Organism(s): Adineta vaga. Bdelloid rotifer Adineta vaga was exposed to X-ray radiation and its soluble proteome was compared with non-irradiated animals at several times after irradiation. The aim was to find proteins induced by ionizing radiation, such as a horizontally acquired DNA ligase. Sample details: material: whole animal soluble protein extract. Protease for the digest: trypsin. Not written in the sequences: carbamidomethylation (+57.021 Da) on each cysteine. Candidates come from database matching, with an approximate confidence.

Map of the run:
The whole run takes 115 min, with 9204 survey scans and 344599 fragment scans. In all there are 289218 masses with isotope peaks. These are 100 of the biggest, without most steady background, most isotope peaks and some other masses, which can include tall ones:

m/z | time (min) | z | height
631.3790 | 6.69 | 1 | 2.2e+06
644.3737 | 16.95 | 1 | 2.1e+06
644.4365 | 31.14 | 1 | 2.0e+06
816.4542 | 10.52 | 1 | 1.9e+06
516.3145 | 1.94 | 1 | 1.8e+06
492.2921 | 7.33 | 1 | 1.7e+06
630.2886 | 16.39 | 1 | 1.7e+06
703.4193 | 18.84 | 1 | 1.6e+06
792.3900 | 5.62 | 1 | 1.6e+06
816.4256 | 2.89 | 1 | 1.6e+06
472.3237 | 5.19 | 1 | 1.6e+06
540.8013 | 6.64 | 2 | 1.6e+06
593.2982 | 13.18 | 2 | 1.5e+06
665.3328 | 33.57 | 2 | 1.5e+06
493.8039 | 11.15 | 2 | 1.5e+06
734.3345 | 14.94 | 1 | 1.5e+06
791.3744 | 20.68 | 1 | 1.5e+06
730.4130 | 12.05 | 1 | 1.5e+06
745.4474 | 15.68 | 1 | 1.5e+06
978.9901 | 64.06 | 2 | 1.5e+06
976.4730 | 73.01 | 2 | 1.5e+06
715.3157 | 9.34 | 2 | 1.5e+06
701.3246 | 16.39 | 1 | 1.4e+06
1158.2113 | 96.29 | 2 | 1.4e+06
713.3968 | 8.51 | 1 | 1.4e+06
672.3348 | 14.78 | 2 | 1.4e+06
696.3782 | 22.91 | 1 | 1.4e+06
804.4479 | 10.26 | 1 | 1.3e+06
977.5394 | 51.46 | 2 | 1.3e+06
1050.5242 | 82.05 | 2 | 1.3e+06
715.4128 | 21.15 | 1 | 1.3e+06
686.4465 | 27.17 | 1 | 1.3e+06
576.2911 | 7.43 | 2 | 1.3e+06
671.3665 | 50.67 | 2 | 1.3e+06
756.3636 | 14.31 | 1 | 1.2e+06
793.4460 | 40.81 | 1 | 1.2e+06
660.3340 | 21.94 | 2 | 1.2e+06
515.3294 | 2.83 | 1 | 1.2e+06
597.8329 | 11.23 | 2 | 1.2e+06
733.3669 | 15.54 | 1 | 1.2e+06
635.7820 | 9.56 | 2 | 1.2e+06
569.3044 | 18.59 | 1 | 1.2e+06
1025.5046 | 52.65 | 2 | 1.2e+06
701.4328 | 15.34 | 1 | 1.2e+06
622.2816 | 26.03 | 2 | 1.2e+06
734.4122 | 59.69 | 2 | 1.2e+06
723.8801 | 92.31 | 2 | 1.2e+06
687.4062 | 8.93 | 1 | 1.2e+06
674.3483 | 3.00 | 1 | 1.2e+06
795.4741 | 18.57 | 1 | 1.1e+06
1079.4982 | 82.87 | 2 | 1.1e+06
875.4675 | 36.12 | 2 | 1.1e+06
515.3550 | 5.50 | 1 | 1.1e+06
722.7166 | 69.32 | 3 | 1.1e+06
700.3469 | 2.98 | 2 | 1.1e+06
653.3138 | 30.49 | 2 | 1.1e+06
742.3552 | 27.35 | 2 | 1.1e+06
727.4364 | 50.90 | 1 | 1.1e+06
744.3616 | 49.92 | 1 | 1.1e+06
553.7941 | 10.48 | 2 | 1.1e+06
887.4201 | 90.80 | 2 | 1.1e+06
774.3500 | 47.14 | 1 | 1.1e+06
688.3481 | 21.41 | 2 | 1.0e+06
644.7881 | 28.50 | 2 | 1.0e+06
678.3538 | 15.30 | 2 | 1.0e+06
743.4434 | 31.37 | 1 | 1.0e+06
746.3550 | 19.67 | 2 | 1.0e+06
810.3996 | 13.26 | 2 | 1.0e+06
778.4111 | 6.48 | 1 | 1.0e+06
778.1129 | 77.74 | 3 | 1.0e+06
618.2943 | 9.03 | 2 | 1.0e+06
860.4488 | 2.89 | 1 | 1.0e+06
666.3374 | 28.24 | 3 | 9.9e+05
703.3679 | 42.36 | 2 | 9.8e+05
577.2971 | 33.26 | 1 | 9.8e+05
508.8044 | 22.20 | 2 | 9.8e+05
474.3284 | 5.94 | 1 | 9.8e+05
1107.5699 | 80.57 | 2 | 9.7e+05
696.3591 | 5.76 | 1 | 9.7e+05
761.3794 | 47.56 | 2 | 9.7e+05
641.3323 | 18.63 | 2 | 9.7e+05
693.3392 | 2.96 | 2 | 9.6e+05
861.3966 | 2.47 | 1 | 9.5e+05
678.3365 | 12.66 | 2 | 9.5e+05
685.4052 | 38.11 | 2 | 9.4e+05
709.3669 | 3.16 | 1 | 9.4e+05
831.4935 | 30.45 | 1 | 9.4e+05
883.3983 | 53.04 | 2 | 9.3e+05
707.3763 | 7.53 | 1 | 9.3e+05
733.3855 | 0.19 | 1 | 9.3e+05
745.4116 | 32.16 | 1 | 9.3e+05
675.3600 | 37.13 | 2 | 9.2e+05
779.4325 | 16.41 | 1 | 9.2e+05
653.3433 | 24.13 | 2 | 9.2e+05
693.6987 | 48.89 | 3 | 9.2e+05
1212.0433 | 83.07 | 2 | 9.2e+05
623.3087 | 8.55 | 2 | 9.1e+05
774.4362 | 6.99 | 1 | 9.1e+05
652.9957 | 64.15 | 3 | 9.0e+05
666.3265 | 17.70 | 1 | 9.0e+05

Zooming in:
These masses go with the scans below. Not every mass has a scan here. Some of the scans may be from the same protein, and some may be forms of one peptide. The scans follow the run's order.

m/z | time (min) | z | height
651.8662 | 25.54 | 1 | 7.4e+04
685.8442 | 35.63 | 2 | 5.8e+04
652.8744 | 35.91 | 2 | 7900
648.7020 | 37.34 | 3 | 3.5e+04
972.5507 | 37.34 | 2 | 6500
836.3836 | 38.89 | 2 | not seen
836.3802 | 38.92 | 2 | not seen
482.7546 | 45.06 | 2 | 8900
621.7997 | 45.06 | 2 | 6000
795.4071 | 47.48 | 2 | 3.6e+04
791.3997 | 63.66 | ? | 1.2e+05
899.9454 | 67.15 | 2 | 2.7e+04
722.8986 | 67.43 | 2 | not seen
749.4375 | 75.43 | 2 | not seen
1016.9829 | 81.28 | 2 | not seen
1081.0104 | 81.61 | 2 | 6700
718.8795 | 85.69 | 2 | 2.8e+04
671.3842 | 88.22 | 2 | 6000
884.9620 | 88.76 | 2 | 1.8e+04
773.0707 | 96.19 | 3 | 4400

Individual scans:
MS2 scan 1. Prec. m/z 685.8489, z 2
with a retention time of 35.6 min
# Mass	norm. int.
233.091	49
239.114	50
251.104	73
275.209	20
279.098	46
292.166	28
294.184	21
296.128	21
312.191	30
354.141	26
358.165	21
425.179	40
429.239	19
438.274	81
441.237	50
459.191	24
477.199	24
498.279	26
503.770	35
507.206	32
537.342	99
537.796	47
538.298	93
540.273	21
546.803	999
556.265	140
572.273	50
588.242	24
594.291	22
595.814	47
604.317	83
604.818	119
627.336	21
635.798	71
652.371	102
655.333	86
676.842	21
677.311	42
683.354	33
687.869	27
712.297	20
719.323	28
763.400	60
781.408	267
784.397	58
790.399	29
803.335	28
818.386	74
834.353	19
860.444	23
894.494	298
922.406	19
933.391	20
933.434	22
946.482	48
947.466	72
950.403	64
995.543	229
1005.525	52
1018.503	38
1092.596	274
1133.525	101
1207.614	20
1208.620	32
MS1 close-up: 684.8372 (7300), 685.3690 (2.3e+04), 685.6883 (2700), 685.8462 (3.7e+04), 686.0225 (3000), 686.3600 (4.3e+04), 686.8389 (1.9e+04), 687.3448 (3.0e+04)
Interpreted peaks:
mz,ion
251.104,a2
275.209,y2
279.098,b2
292.166,internal YK
294.184,internal PTI-H2O
312.191,internal PTI
438.274,y3
441.237,internal PTIE
459.191,b4-H2O
477.199,b4
498.279,y8^2
537.342,y4
537.796,y9-H2O^2
546.803,y9^2
556.265,internal PTIED
572.273,b5-H2O
604.317,y10^2
604.818,y10^2+i
652.371,y5
655.333,internal PTIEDV
676.842,precursor-H2O^2
719.323,b6
763.400,y6-H2O
781.408,y6
834.353,b7
894.494,y7
933.434,b8
995.543,y8
1092.596,y9
1207.614,y10
Best match: YDPTIEDVYKK
Reliability: 0.99

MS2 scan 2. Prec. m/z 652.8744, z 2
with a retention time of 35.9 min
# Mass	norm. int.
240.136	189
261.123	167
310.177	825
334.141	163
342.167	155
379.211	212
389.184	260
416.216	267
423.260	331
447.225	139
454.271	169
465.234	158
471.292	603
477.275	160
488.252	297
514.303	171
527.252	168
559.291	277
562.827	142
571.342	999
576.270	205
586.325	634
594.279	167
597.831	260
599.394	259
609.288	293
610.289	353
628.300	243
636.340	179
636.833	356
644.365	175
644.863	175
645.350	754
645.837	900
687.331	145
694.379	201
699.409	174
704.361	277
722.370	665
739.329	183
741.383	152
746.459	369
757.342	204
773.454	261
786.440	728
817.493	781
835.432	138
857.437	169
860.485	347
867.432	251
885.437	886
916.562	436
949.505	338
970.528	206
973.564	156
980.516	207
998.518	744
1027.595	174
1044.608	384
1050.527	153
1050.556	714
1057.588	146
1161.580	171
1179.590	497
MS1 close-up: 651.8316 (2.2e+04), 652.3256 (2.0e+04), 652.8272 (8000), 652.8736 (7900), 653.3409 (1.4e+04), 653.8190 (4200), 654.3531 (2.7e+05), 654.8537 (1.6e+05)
Interpreted peaks:
mz,ion
261.123,b2
389.184,b3
454.271,y4-NH3
471.292,y4
488.252,b4
514.303,y9-NH3^2
559.291,b5
562.827,y10-NH3^2
571.342,y10^2
599.394,y5
644.365,precursor-NH3^2
644.863,precursor-NH3^2+i
746.459,y6
817.493,y7
916.562,y8
1027.595,y9-NH3
1044.608,b9
Best match: YPQVAFKPINK
Reliability: 0.99

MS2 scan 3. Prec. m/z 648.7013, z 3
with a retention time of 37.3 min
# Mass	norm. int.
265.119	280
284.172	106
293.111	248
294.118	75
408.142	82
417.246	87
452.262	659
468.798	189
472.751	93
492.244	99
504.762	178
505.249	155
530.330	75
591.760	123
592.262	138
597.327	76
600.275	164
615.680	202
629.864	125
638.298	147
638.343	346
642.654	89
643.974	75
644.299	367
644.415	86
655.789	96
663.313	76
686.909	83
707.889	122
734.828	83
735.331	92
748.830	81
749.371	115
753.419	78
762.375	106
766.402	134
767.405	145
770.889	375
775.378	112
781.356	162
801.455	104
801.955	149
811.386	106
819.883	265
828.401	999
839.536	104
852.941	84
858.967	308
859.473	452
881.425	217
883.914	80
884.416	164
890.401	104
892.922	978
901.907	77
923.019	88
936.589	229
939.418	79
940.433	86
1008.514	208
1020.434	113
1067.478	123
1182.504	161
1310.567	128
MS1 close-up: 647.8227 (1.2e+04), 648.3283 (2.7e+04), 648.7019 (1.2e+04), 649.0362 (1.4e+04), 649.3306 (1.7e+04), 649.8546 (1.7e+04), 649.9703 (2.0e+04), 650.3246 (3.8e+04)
Interpreted peaks:
mz,ion
417.246,y4
468.798,y9^2
504.762,b9^2
530.330,y5
615.680,y17^3
629.864,y12^2
707.889,b13^2
801.455,y15^2
801.955,y15^2+i
839.536,y8
858.967,y16^2
859.473,y16^2+i
923.019,y17^2
936.589,y9
1008.514,b9
Best match: VKDSE[Methyl]LHGQPPVILVGNK
Reliability: 0.35

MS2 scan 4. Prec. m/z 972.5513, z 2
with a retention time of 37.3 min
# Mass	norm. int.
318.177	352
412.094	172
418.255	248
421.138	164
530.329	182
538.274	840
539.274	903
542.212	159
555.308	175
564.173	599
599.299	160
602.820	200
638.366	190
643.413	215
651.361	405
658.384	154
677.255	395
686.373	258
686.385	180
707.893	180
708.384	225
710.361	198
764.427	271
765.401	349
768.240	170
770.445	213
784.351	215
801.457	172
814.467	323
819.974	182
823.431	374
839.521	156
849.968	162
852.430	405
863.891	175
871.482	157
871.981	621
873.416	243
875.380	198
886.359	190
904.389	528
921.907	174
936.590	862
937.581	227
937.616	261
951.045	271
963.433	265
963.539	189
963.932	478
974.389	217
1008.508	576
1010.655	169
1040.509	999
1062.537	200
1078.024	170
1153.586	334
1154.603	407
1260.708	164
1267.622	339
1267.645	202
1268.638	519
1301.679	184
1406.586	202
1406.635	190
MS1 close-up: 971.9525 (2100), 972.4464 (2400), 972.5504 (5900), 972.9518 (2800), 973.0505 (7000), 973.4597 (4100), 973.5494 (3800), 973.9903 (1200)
Interpreted peaks:
mz,ion
318.177,y3
530.329,y5
643.413,y6
686.373,b6
707.893,b13^2
764.427,b14^2
801.457,y15^2
823.431,b7
839.521,y8
849.968,y16-H2O^2
936.590,y9
963.539,precursor-H2O^2
1008.508,b9
1301.679,b12
Best match: VKDSE[Methyl]LHGQPPVILVGNK
Reliability: 0.65
Lower-ranked matches: VKD[Methyl]SELHGQPPVILVGNK (confidence 0.15)
The doubt is over which residue is modified.

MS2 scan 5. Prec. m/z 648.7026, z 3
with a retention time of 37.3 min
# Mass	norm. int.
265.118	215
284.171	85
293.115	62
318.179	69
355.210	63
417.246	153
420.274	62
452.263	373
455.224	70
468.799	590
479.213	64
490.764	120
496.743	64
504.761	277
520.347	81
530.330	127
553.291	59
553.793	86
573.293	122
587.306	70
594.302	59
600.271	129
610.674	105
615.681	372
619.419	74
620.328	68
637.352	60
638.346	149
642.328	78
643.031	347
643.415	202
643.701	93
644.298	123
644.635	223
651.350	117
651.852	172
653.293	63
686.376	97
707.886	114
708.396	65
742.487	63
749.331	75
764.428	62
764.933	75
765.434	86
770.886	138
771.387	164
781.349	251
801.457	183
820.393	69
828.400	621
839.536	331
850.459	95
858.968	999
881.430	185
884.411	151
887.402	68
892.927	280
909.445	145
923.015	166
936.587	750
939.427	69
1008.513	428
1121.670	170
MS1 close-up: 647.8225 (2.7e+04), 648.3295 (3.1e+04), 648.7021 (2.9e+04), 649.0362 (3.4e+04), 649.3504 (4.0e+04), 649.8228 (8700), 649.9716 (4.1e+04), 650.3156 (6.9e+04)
Interpreted peaks:
mz,ion
318.179,y3
417.246,y4
420.274,y8^2
468.799,y9^2
504.761,b9^2
520.347,internal PPVIL
530.330,y5
553.291,b10^2
573.293,b5
615.681,y17^3
619.419,internal PPVILV
643.031,precursor-NH3^3
643.415,y6
651.350,b12^2
651.852,b12^2+i
686.376,b6
707.886,b13^2
742.487,y7
764.428,b14^2
764.933,b14^2+i
765.434,b14^2+2i
801.457,y15^2
839.536,y8
850.459,y16-NH3^2
858.968,y16^2
923.015,y17^2
936.587,y9
1008.513,b9
1121.670,y11
Best match: VKDSE[Methyl]LHGQPPVILVGNK
Reliability: 0.80
Lower-ranked matches: VKD[Methyl]SELHGQPPVILVGNK (confidence 0.10)
The doubt is over which residue is modified.

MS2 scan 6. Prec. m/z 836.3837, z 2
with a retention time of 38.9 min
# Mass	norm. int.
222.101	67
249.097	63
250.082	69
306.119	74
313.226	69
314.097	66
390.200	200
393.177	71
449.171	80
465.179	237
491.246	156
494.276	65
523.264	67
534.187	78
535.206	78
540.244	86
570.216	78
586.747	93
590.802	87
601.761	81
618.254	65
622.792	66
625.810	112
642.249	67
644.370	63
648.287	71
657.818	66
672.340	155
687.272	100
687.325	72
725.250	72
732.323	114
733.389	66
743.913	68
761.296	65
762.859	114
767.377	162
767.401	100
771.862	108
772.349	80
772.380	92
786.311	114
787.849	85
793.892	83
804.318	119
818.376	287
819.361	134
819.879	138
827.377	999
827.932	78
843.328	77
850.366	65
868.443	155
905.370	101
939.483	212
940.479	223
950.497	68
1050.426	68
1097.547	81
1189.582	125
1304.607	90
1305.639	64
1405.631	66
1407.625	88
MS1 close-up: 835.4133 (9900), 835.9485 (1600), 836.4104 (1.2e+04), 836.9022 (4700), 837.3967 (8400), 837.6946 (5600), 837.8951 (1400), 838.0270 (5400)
Interpreted peaks:
mz,ion
249.097,b2-H2O
390.200,y4
465.179,b4-H2O
491.246,y5
570.216,b5
762.859,y14-H2O^2
767.401,y7
771.862,y14^2
786.311,b7-H2O
804.318,b7
827.377,precursor-H2O^2
868.443,y8
905.370,b8
939.483,y9
940.479,y9+i
1050.426,b9-H2O
1189.582,y11
1304.607,y12
Best match: EHTDSYATYLTDAGK
Reliability: 0.99

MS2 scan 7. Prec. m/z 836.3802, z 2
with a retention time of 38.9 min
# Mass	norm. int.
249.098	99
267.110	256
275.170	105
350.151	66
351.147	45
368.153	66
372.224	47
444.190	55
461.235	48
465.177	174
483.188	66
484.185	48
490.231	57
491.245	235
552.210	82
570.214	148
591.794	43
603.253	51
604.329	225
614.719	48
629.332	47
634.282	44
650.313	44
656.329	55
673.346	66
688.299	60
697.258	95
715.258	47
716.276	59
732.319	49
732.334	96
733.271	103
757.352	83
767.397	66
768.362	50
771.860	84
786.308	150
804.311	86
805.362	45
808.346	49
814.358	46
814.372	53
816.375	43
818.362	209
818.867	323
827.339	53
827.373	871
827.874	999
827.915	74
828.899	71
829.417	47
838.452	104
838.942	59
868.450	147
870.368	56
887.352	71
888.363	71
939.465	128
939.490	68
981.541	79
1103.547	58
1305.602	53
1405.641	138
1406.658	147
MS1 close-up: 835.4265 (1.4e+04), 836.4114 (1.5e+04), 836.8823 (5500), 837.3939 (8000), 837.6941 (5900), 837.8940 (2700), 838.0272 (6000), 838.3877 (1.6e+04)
The same precursor as scan 6 and at about the same time. The peaks in common include scan 6's b5, b7, y5, y7, y8, y9 and y14^2.
Interpreted peaks:
mz,ion
249.098,b2-H2O
267.110,b2
275.170,y3
350.151,b3-H2O
368.153,b3
461.235,y9-H2O^2
465.177,b4-H2O
483.188,b4
491.245,y5
552.210,b5-H2O
570.214,b5
604.329,y6
715.258,b6-H2O
733.271,b6
767.397,y7
771.860,y14^2
786.308,b7-H2O
804.311,b7
827.373,precursor-H2O^2
827.874,precursor-NH3^2
868.450,y8
887.352,b8-H2O
888.363,b8-H2O+i
939.490,y9
1405.641,y13
Best match: EHTDSYATYLTDAGK
Reliability: 0.99

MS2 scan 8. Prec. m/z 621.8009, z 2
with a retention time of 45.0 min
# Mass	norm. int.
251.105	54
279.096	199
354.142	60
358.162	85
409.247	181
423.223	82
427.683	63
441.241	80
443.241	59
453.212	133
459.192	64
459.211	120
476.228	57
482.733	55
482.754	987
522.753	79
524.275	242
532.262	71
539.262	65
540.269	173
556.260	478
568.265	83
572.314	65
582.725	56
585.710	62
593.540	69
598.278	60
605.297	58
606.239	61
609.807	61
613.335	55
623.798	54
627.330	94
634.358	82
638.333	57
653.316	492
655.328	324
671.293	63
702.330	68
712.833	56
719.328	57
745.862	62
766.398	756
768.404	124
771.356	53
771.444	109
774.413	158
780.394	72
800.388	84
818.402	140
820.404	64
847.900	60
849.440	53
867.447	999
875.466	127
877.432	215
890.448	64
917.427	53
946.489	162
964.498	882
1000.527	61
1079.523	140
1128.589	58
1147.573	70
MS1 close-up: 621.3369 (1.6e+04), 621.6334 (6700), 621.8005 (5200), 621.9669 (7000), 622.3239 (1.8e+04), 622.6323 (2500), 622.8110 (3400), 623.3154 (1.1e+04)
Relative to scan 1, the neutral mass is about 128.10 Da lighter. Shared peaks include that scan's b2 and b6. Moved by the same mass: scan 1's y4 to 409.247 (y3 here), y5 to 524.275 (y4 here), y6 to 653.316 (y5 here), y7 to 766.398 (y6 here), y8 to 867.447 (y7 here).
Interpreted peaks:
mz,ion
251.105,a2
279.096,b2
358.162,internal IED
409.247,y3
459.192,b4-H2O
459.211,internal TIED
482.754,y8^2
524.275,y4
540.269,y9^2
556.260,internal PTIED
653.316,y5
655.328,internal PTIEDV
719.328,b6
766.398,y6
849.440,y7-H2O
867.447,y7
946.489,y8-H2O
964.498,y8
1079.523,y9
Best match: YDPTIEDVYK
Reliability: 0.99

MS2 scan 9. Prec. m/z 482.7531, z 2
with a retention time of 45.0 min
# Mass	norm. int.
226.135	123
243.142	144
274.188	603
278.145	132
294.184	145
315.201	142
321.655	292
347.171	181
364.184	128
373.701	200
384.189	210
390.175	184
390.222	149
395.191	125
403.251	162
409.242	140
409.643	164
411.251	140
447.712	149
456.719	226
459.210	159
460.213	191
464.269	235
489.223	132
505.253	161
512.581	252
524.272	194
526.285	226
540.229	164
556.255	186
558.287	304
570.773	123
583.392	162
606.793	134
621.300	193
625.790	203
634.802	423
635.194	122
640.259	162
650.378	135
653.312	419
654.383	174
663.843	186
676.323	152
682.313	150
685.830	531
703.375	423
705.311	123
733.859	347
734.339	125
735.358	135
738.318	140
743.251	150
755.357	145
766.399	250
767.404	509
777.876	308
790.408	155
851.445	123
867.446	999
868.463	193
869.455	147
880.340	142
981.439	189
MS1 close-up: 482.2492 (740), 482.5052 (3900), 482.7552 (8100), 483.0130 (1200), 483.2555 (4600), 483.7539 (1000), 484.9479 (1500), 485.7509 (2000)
Against scan 8, this peptide measures about 278.10 Da lighter. Shared peaks include that scan's y3, y4, y5, y6 and y7.
Interpreted peaks:
mz,ion
294.184,b3-H2O
409.242,y3
524.272,y4
556.255,b5
653.312,y5
766.399,y6
867.446,y7
Best match: PTIEDVYK
Reliability: 0.99

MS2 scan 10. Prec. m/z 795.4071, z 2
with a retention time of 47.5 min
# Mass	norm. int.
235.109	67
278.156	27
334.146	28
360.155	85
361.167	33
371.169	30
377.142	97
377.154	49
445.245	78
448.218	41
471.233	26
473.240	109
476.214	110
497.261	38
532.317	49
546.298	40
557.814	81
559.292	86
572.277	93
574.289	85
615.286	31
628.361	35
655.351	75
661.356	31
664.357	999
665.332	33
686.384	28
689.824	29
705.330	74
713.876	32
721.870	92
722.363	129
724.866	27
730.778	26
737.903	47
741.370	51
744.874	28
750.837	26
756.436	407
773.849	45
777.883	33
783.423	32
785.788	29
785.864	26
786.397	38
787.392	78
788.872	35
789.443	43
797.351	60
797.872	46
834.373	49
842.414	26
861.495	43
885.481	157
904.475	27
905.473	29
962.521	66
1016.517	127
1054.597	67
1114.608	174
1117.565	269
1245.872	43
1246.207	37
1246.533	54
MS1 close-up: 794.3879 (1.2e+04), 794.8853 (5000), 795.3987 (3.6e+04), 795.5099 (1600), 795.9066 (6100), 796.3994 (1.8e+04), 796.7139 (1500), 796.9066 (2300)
Interpreted peaks:
mz,ion
235.109,a2
360.155,b3
445.245,a4
473.240,b4
546.298,y4
559.292,y9^2
572.277,internal PITME
574.289,b5
655.351,y11-H2O^2
664.357,y11^2
705.330,b6
721.870,y12^2
756.436,y6
786.397,precursor-H2O^2
834.373,b7
885.481,y7
1016.517,y8
1117.565,y9
Best match: FDPITMEPIRNEK
Reliability: 0.99

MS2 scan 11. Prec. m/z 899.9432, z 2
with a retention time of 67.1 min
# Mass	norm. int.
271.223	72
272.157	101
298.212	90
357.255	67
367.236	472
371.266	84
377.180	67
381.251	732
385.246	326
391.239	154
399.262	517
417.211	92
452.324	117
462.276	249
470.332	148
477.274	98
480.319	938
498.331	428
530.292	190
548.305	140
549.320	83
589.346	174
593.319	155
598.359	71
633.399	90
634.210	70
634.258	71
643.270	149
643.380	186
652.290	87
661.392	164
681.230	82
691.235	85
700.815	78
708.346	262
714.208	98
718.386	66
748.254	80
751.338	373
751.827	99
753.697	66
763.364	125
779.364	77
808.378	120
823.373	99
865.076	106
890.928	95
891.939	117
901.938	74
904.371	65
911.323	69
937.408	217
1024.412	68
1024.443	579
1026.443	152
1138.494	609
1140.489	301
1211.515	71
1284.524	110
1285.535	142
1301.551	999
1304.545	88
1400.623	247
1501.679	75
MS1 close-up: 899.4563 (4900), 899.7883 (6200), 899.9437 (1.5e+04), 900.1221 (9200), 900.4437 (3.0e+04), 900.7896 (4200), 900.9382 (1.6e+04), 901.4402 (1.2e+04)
Interpreted peaks:
mz,ion
298.212,b3
371.266,a4
377.180,internal VYN
381.251,b4-H2O
391.239,y3
399.262,b4
462.276,y4
470.332,a5
477.274,internal ITVY
480.319,b5-H2O
498.331,b5
593.319,y5
633.399,a6
643.380,b6-H2O
661.392,b6
700.815,y12^2
708.346,y6
751.338,y13^2
823.373,y7
890.928,precursor-H2O^2
937.408,y8
1024.443,y9
1138.494,y10
1284.524,y11-NH3
1285.535,y11-NH3+i
1301.551,y11
1400.623,y12
1501.679,y13
Best match: ALITVYNSNDDMAMIK
Reliability: 0.99

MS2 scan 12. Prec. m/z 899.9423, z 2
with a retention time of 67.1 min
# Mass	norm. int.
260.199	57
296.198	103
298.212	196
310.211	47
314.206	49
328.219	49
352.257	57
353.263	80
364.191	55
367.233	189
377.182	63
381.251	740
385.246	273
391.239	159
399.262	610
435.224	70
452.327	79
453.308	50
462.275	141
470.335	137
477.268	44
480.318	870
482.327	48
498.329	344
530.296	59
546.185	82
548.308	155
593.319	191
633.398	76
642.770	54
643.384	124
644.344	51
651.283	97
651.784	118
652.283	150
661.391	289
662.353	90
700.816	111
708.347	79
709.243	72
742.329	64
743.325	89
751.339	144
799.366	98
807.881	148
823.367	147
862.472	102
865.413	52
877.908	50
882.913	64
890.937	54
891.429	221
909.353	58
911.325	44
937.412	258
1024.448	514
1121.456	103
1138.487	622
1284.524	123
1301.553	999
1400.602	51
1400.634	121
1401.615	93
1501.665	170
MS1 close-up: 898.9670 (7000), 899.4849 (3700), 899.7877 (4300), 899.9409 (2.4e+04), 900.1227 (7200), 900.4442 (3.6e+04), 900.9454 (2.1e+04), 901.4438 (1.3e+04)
The same precursor as scan 11 and at about the same time. Recurring here: scan 11's y8, y9, y10, y11, y12, y12^2, y13 and y13^2.
Interpreted peaks:
mz,ion
260.199,y2
296.198,internal ITV-H2O
298.212,b3
314.206,internal ITV
364.191,internal TVY
377.182,internal VYN
381.251,b4-H2O
391.239,y3
399.262,b4
462.275,y4
470.335,a5
480.318,b5-H2O
498.329,b5
593.319,y5
633.398,a6
642.770,y11-NH3^2
643.384,b6-H2O
651.283,y11^2
651.784,y11^2+i
652.283,y11^2+2i
661.391,b6
700.816,y12^2
708.347,y6
742.329,y13-H2O^2
751.339,y13^2
799.366,y14-NH3^2
807.881,y14^2
823.367,y7
862.472,b8
890.937,precursor-H2O^2
891.429,precursor-NH3^2
937.412,y8
1024.448,y9
1121.456,y10-NH3
1138.487,y10
1284.524,y11-NH3
1301.553,y11
1400.634,y12
1501.665,y13
Best match: ALITVYNSNDDMAMIK
Reliability: 0.99

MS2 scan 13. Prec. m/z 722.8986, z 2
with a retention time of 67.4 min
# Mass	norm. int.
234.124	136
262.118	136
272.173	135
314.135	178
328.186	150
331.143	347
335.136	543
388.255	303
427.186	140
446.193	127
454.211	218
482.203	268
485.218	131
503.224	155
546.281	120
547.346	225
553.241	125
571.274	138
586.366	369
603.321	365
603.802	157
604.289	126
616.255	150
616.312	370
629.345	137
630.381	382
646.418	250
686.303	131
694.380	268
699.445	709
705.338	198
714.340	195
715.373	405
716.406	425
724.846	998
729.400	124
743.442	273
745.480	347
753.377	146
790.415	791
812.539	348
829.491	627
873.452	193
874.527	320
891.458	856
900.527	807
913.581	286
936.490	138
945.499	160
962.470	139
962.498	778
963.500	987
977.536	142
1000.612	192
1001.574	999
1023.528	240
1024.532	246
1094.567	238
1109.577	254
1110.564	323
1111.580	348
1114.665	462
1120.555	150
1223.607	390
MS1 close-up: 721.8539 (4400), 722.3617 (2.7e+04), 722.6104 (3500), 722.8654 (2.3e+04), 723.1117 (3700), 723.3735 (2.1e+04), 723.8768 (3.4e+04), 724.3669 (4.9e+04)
Interpreted peaks:
mz,ion
331.143,b3
603.321,y5
616.312,b6
716.406,y6
729.400,b7
829.491,y7
900.527,y8
1001.574,y9
1114.665,y10
Best match: IGCITALINSNLR
Reliability: 0.99

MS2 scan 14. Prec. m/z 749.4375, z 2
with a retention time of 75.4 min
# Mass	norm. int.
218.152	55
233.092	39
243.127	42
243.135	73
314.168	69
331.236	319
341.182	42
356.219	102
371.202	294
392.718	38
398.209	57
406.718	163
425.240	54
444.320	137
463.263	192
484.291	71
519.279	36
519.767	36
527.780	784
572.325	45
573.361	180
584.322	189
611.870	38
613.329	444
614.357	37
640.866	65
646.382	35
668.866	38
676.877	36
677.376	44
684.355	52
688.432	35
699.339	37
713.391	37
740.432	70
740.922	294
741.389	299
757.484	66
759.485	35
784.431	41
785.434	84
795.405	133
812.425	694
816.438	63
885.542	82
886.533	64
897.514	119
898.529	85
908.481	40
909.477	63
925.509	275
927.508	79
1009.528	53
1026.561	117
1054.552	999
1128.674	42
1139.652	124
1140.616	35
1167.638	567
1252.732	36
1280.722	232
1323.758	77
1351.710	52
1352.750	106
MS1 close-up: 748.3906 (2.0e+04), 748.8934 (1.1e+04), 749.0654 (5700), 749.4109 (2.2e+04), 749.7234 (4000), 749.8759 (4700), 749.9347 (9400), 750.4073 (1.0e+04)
Interpreted peaks:
mz,ion
218.152,y2
243.135,internal IE
331.236,y3
356.219,internal IEL
371.202,b3
398.209,b7-NH3^2
406.718,b7^2
444.320,y4
463.263,b8^2
484.291,b4
527.780,b9^2
573.361,y5
584.322,b10^2
613.329,b5
640.866,b11^2
713.391,a6
740.432,precursor-H2O^2
740.922,precursor-NH3^2
741.389,b6
757.484,y7
784.431,a7
795.405,b7-NH3
812.425,b7
885.542,y8
897.514,a8
908.481,b8-NH3
925.509,b8
1026.561,a9
1054.552,b9
1167.638,b10
1252.732,a11
1280.722,b11
1323.758,y12-H2O
Best match: RVDIEQAIELIAK
Reliability: 0.99

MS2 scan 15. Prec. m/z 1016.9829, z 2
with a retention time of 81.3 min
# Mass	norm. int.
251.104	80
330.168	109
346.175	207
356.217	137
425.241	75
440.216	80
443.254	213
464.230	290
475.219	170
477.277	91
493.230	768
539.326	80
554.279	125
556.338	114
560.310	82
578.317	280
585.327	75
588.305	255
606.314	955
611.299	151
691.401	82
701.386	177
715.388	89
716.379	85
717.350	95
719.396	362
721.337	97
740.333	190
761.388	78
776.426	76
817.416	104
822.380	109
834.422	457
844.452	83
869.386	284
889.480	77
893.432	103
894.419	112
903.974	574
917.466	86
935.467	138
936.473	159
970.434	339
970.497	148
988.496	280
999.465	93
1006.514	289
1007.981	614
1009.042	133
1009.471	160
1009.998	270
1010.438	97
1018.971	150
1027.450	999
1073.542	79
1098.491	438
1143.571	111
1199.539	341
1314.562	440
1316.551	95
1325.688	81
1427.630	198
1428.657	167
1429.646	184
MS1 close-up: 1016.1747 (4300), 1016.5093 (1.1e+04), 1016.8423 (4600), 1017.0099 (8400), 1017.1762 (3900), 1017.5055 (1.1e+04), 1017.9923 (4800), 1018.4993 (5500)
Interpreted peaks:
mz,ion
251.104,b2
330.168,internal SLE
346.175,b3-H2O
356.217,internal LEI
443.254,internal SLEI
464.230,y4
475.219,b4-H2O
493.230,b4
578.317,a5
588.305,b5-H2O
606.314,b5
611.299,y5
691.401,a6
701.386,b6-H2O
719.396,b6
740.333,y6
834.422,b7
869.386,y7
917.466,b8-H2O
935.467,b8
936.473,b8+i
970.434,y8
988.496,b9-H2O
1006.514,b9
1007.981,precursor-H2O^2
1010.438,y9-NH3
1027.450,y9
1098.491,y10
1199.539,y11
1314.562,y12
1427.630,y13
Best match: YSLEILDTAGTEEFSAMR
Reliability: 0.99

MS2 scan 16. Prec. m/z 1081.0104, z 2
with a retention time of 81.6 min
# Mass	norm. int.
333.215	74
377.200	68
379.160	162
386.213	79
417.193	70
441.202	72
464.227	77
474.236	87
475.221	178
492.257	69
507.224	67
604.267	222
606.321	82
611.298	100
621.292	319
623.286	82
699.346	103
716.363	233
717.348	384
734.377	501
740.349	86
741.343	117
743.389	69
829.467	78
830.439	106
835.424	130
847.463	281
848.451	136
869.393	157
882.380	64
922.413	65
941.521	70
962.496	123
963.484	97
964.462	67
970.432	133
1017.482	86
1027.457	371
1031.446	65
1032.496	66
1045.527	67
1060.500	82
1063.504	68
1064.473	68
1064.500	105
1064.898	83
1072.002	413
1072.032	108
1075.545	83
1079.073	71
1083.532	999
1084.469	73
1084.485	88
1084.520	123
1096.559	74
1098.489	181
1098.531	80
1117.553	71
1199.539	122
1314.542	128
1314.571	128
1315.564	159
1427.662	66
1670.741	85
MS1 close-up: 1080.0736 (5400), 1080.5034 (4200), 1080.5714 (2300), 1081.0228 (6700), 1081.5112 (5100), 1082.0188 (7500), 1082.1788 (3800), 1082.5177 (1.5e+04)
Compared with scan 15, this peptide measures about 128.05 Da heavier. Shared peaks include scan 15's y5, y6, y7, y8, y9, y10, y11 and y12. Shifted by that mass: scan 15's b2 to 379.160 (b3 here), b4 to 621.292 (b5 here), b5 to 734.377 (b6 here), b6 to 847.463 (b7 here), b7 to 962.496 (b8 here).
Interpreted peaks:
mz,ion
377.200,y3
379.160,b3
464.227,y4
474.236,b4-H2O
475.221,b4-NH3
492.257,b4
604.267,b5-NH3
611.298,y5
621.292,b5
716.363,b6-H2O
717.348,b6-NH3
734.377,b6
740.349,y6
830.439,b7-NH3
847.463,b7
869.393,y7
962.496,b8
970.432,y8
1027.457,y9
1045.527,b9-H2O
1072.002,precursor-H2O^2
1098.489,y10
1117.553,b10-NH3
1199.539,y11
1314.571,y12
1315.564,y12+i
1427.662,y13
Best match: QYSLEILDTAGTEEFSAMR
Reliability: 0.99

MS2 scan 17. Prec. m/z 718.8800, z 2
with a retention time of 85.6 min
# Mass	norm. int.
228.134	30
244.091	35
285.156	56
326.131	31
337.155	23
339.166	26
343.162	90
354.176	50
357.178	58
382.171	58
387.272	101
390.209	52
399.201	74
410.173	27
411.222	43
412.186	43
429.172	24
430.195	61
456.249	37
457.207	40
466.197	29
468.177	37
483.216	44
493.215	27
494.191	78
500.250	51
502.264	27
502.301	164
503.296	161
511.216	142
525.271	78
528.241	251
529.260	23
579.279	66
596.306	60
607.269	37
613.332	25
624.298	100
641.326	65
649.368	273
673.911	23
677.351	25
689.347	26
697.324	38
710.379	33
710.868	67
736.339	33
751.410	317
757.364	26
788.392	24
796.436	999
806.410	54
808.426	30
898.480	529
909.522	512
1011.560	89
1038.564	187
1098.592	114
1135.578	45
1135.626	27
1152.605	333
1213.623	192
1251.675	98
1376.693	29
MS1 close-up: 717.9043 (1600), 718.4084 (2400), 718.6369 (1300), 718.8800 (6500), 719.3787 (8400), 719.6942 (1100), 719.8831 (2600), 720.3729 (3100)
Interpreted peaks:
mz,ion
244.091,internal NE
285.156,b3
339.166,internal NEI-H2O
343.162,internal VNE
357.178,internal NEI
382.171,b4-NH3
387.272,y3
390.209,y6-NH3^2
399.201,b4
410.173,internal FFD
456.249,internal VNEI
457.207,internal NVNE
500.250,a5
502.301,y4
511.216,b5-NH3
528.241,b5
613.332,a6
624.298,b6-NH3
641.326,b6
649.368,y5
788.392,b7
796.436,y6
909.522,y7
1038.564,y8
1135.578,y9-NH3
1152.605,y9
1251.675,y10
Best match: ANVNEIFFDLVR
Reliability: 0.99

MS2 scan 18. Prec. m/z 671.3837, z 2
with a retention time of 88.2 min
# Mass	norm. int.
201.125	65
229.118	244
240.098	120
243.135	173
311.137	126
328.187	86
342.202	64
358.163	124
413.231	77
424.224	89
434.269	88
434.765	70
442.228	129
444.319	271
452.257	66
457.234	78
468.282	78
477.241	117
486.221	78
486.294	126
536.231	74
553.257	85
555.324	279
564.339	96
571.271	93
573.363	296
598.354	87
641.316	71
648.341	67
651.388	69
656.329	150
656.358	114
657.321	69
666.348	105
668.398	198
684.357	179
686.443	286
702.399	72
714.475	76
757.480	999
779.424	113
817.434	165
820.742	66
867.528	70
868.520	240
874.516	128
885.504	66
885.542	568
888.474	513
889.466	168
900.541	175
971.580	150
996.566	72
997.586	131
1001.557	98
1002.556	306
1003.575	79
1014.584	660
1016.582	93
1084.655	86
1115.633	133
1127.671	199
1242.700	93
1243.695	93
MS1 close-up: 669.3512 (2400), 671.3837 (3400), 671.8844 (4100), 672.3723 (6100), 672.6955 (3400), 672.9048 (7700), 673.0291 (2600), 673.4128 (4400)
Against scan 14, this peptide measures about 156.11 Da lighter. Shared peaks include that scan's y4, y5, y7 and y8. Moved by the same mass: that scan's b4 to 328.187 (b3 here), b7 to 656.329 (b6 here).
Interpreted peaks:
mz,ion
201.125,y2-NH3
229.118,internal DI
243.135,internal IE
328.187,b3
358.163,internal DIE
434.269,y8-H2O^2
434.765,y8-NH3^2
442.228,internal IEQA
444.319,y4
457.234,b4
486.221,internal DIEQ
564.339,y10^2
573.363,y5
656.329,b6
686.443,y6
757.480,y7
867.528,y8-H2O
868.520,y8-NH3
885.542,y8
996.566,y9-H2O
1014.584,y9
1127.671,y10
1242.700,y11
1243.695,y11+i
Best match: VDIEQAIELIAK
Reliability: 0.99

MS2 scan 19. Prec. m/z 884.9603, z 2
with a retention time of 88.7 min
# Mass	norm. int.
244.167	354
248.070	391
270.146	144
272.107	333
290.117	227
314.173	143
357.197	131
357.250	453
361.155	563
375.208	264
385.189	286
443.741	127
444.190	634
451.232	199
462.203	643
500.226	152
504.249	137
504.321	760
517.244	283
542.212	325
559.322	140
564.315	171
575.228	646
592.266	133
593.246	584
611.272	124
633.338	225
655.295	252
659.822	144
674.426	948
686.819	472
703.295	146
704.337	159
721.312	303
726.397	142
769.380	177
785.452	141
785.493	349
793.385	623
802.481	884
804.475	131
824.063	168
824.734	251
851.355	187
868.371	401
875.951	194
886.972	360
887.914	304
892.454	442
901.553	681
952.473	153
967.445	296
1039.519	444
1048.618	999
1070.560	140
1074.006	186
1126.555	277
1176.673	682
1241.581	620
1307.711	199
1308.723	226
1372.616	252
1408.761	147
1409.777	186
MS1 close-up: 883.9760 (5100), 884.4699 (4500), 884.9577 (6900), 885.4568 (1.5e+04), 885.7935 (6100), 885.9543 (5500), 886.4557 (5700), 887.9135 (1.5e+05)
Interpreted peaks:
mz,ion
244.167,y2
248.070,b2
357.250,y3
361.155,b3
444.190,b4-H2O
462.203,b4
504.321,y4
575.228,b5-H2O
593.246,b5
674.426,y6
703.295,b6-H2O
721.312,b6
785.452,y7-NH3
802.481,y7
851.355,b7-NH3
868.371,b7
875.951,precursor-H2O^2
901.553,y8
967.445,b8
1048.618,y9
1176.673,y10
1307.711,y11
1308.723,y11+i
1408.761,y12
Best match: SCLTMQFVQGIFLPK
Reliability: 0.99

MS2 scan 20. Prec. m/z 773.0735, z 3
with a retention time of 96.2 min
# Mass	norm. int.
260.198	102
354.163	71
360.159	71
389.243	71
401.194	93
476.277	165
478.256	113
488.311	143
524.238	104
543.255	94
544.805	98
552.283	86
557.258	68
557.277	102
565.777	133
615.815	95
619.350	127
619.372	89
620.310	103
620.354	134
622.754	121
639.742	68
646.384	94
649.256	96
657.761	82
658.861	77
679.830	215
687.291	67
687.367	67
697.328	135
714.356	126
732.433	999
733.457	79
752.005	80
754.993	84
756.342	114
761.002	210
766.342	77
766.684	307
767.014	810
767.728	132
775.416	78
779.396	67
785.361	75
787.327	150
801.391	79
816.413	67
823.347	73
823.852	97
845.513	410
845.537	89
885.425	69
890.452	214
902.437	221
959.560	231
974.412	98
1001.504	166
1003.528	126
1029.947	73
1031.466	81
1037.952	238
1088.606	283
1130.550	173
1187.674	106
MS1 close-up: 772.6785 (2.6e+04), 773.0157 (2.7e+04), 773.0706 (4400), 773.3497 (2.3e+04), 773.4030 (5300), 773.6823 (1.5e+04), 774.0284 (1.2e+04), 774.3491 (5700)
Interpreted peaks:
mz,ion
260.198,y2
360.159,internal LMD
401.194,b7^2
488.311,y4
544.805,y9^2
557.258,b10-NH3^2
565.777,b10^2
619.350,y5
658.861,y11^2
679.830,b12^2
697.328,b6-NH3
714.356,b6
732.433,y6
801.391,b7
845.513,y7
902.437,b8
959.560,y8
1001.504,b9
1088.606,y9
1130.550,b10
1187.674,y10
Best match: WKGENVSTVEVENILMDILK
Reliability: 0.99

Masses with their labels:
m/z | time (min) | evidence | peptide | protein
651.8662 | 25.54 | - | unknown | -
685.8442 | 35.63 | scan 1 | YDPTIEDVYKK | small monomeric GTPase (A0A818UMQ2)
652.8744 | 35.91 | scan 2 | YPQVAFKPINK | Tudor domain-containing protein (A0A813P0S5)
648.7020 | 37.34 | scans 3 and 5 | VKDSE[Methyl]LHGQPPVILVGNK (site uncertain) | small monomeric GTPase (A0A818UMQ2)
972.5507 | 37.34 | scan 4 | VKDSE[Methyl]LHGQPPVILVGNK (site uncertain) | small monomeric GTPase (A0A818UMQ2)
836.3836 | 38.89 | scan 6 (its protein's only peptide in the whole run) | EHTDSYATYLTDAGK | BBSome complex member BBS5 PH domain-containing protein (A0A814UNL3) (rests on one peptide)
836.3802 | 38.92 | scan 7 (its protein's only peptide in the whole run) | EHTDSYATYLTDAGK | BBSome complex member BBS5 PH domain-containing protein (A0A814UNL3) (rests on one peptide)
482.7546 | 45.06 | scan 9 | PTIEDVYK | small monomeric GTPase (A0A818UMQ2)
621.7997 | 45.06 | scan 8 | YDPTIEDVYK | small monomeric GTPase (A0A818UMQ2)
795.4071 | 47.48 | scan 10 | FDPITMEPIRNEK | Very long-chain fatty acid transport protein (A0A815DCS8)
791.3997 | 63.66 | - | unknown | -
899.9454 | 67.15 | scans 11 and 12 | ALITVYNSNDDMAMIK | Tudor domain-containing protein (A0A813P0S5)
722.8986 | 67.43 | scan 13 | IGCITALINSNLR | Very long-chain fatty acid transport protein (A0A815DCS8)
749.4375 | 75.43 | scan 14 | RVDIEQAIELIAK | Tudor domain-containing protein (A0A813P0S5)
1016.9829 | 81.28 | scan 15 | YSLEILDTAGTEEFSAMR | small monomeric GTPase (A0A818UMQ2)
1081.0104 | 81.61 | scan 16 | QYSLEILDTAGTEEFSAMR | small monomeric GTPase (A0A818UMQ2)
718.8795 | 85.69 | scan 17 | ANVNEIFFDLVR | small monomeric GTPase (A0A818UMQ2)
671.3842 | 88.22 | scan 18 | VDIEQAIELIAK | Tudor domain-containing protein (A0A813P0S5)
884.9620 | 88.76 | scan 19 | SCLTMQFVQGIFLPK | small monomeric GTPase (A0A818UMQ2)
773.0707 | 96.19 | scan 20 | WKGENVSTVEVENILMDILK | Very long-chain fatty acid transport protein (A0A815DCS8)

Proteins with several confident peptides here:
- Scans 1, 4, 5, 8, 9, 15, 16, 17 and 19: 8 peptides of small monomeric GTPase (IZO911_LOCUS10009, A0A818UMQ2, Adineta steineri). These scans cover residues 19-44, 52-70, 105-122 and 156-167 of its 221 residues. Scan 3 may belong here too.
- Scans 2, 11, 12, 14 and 18: 4 peptides of Tudor domain-containing protein (XAT740_LOCUS140, A0A813P0S5, Adineta ricciae). These scans cover residues 176-188, 195-205 and 301-316 of its 466 residues.
- Scans 10, 13 and 20: 3 peptides of Very long-chain fatty acid transport protein (QVE165_LOCUS30931, A0A815DCS8, Adineta steineri). These scans cover residues 620-632, 901-913 and 992-1011 of its 1126 residues.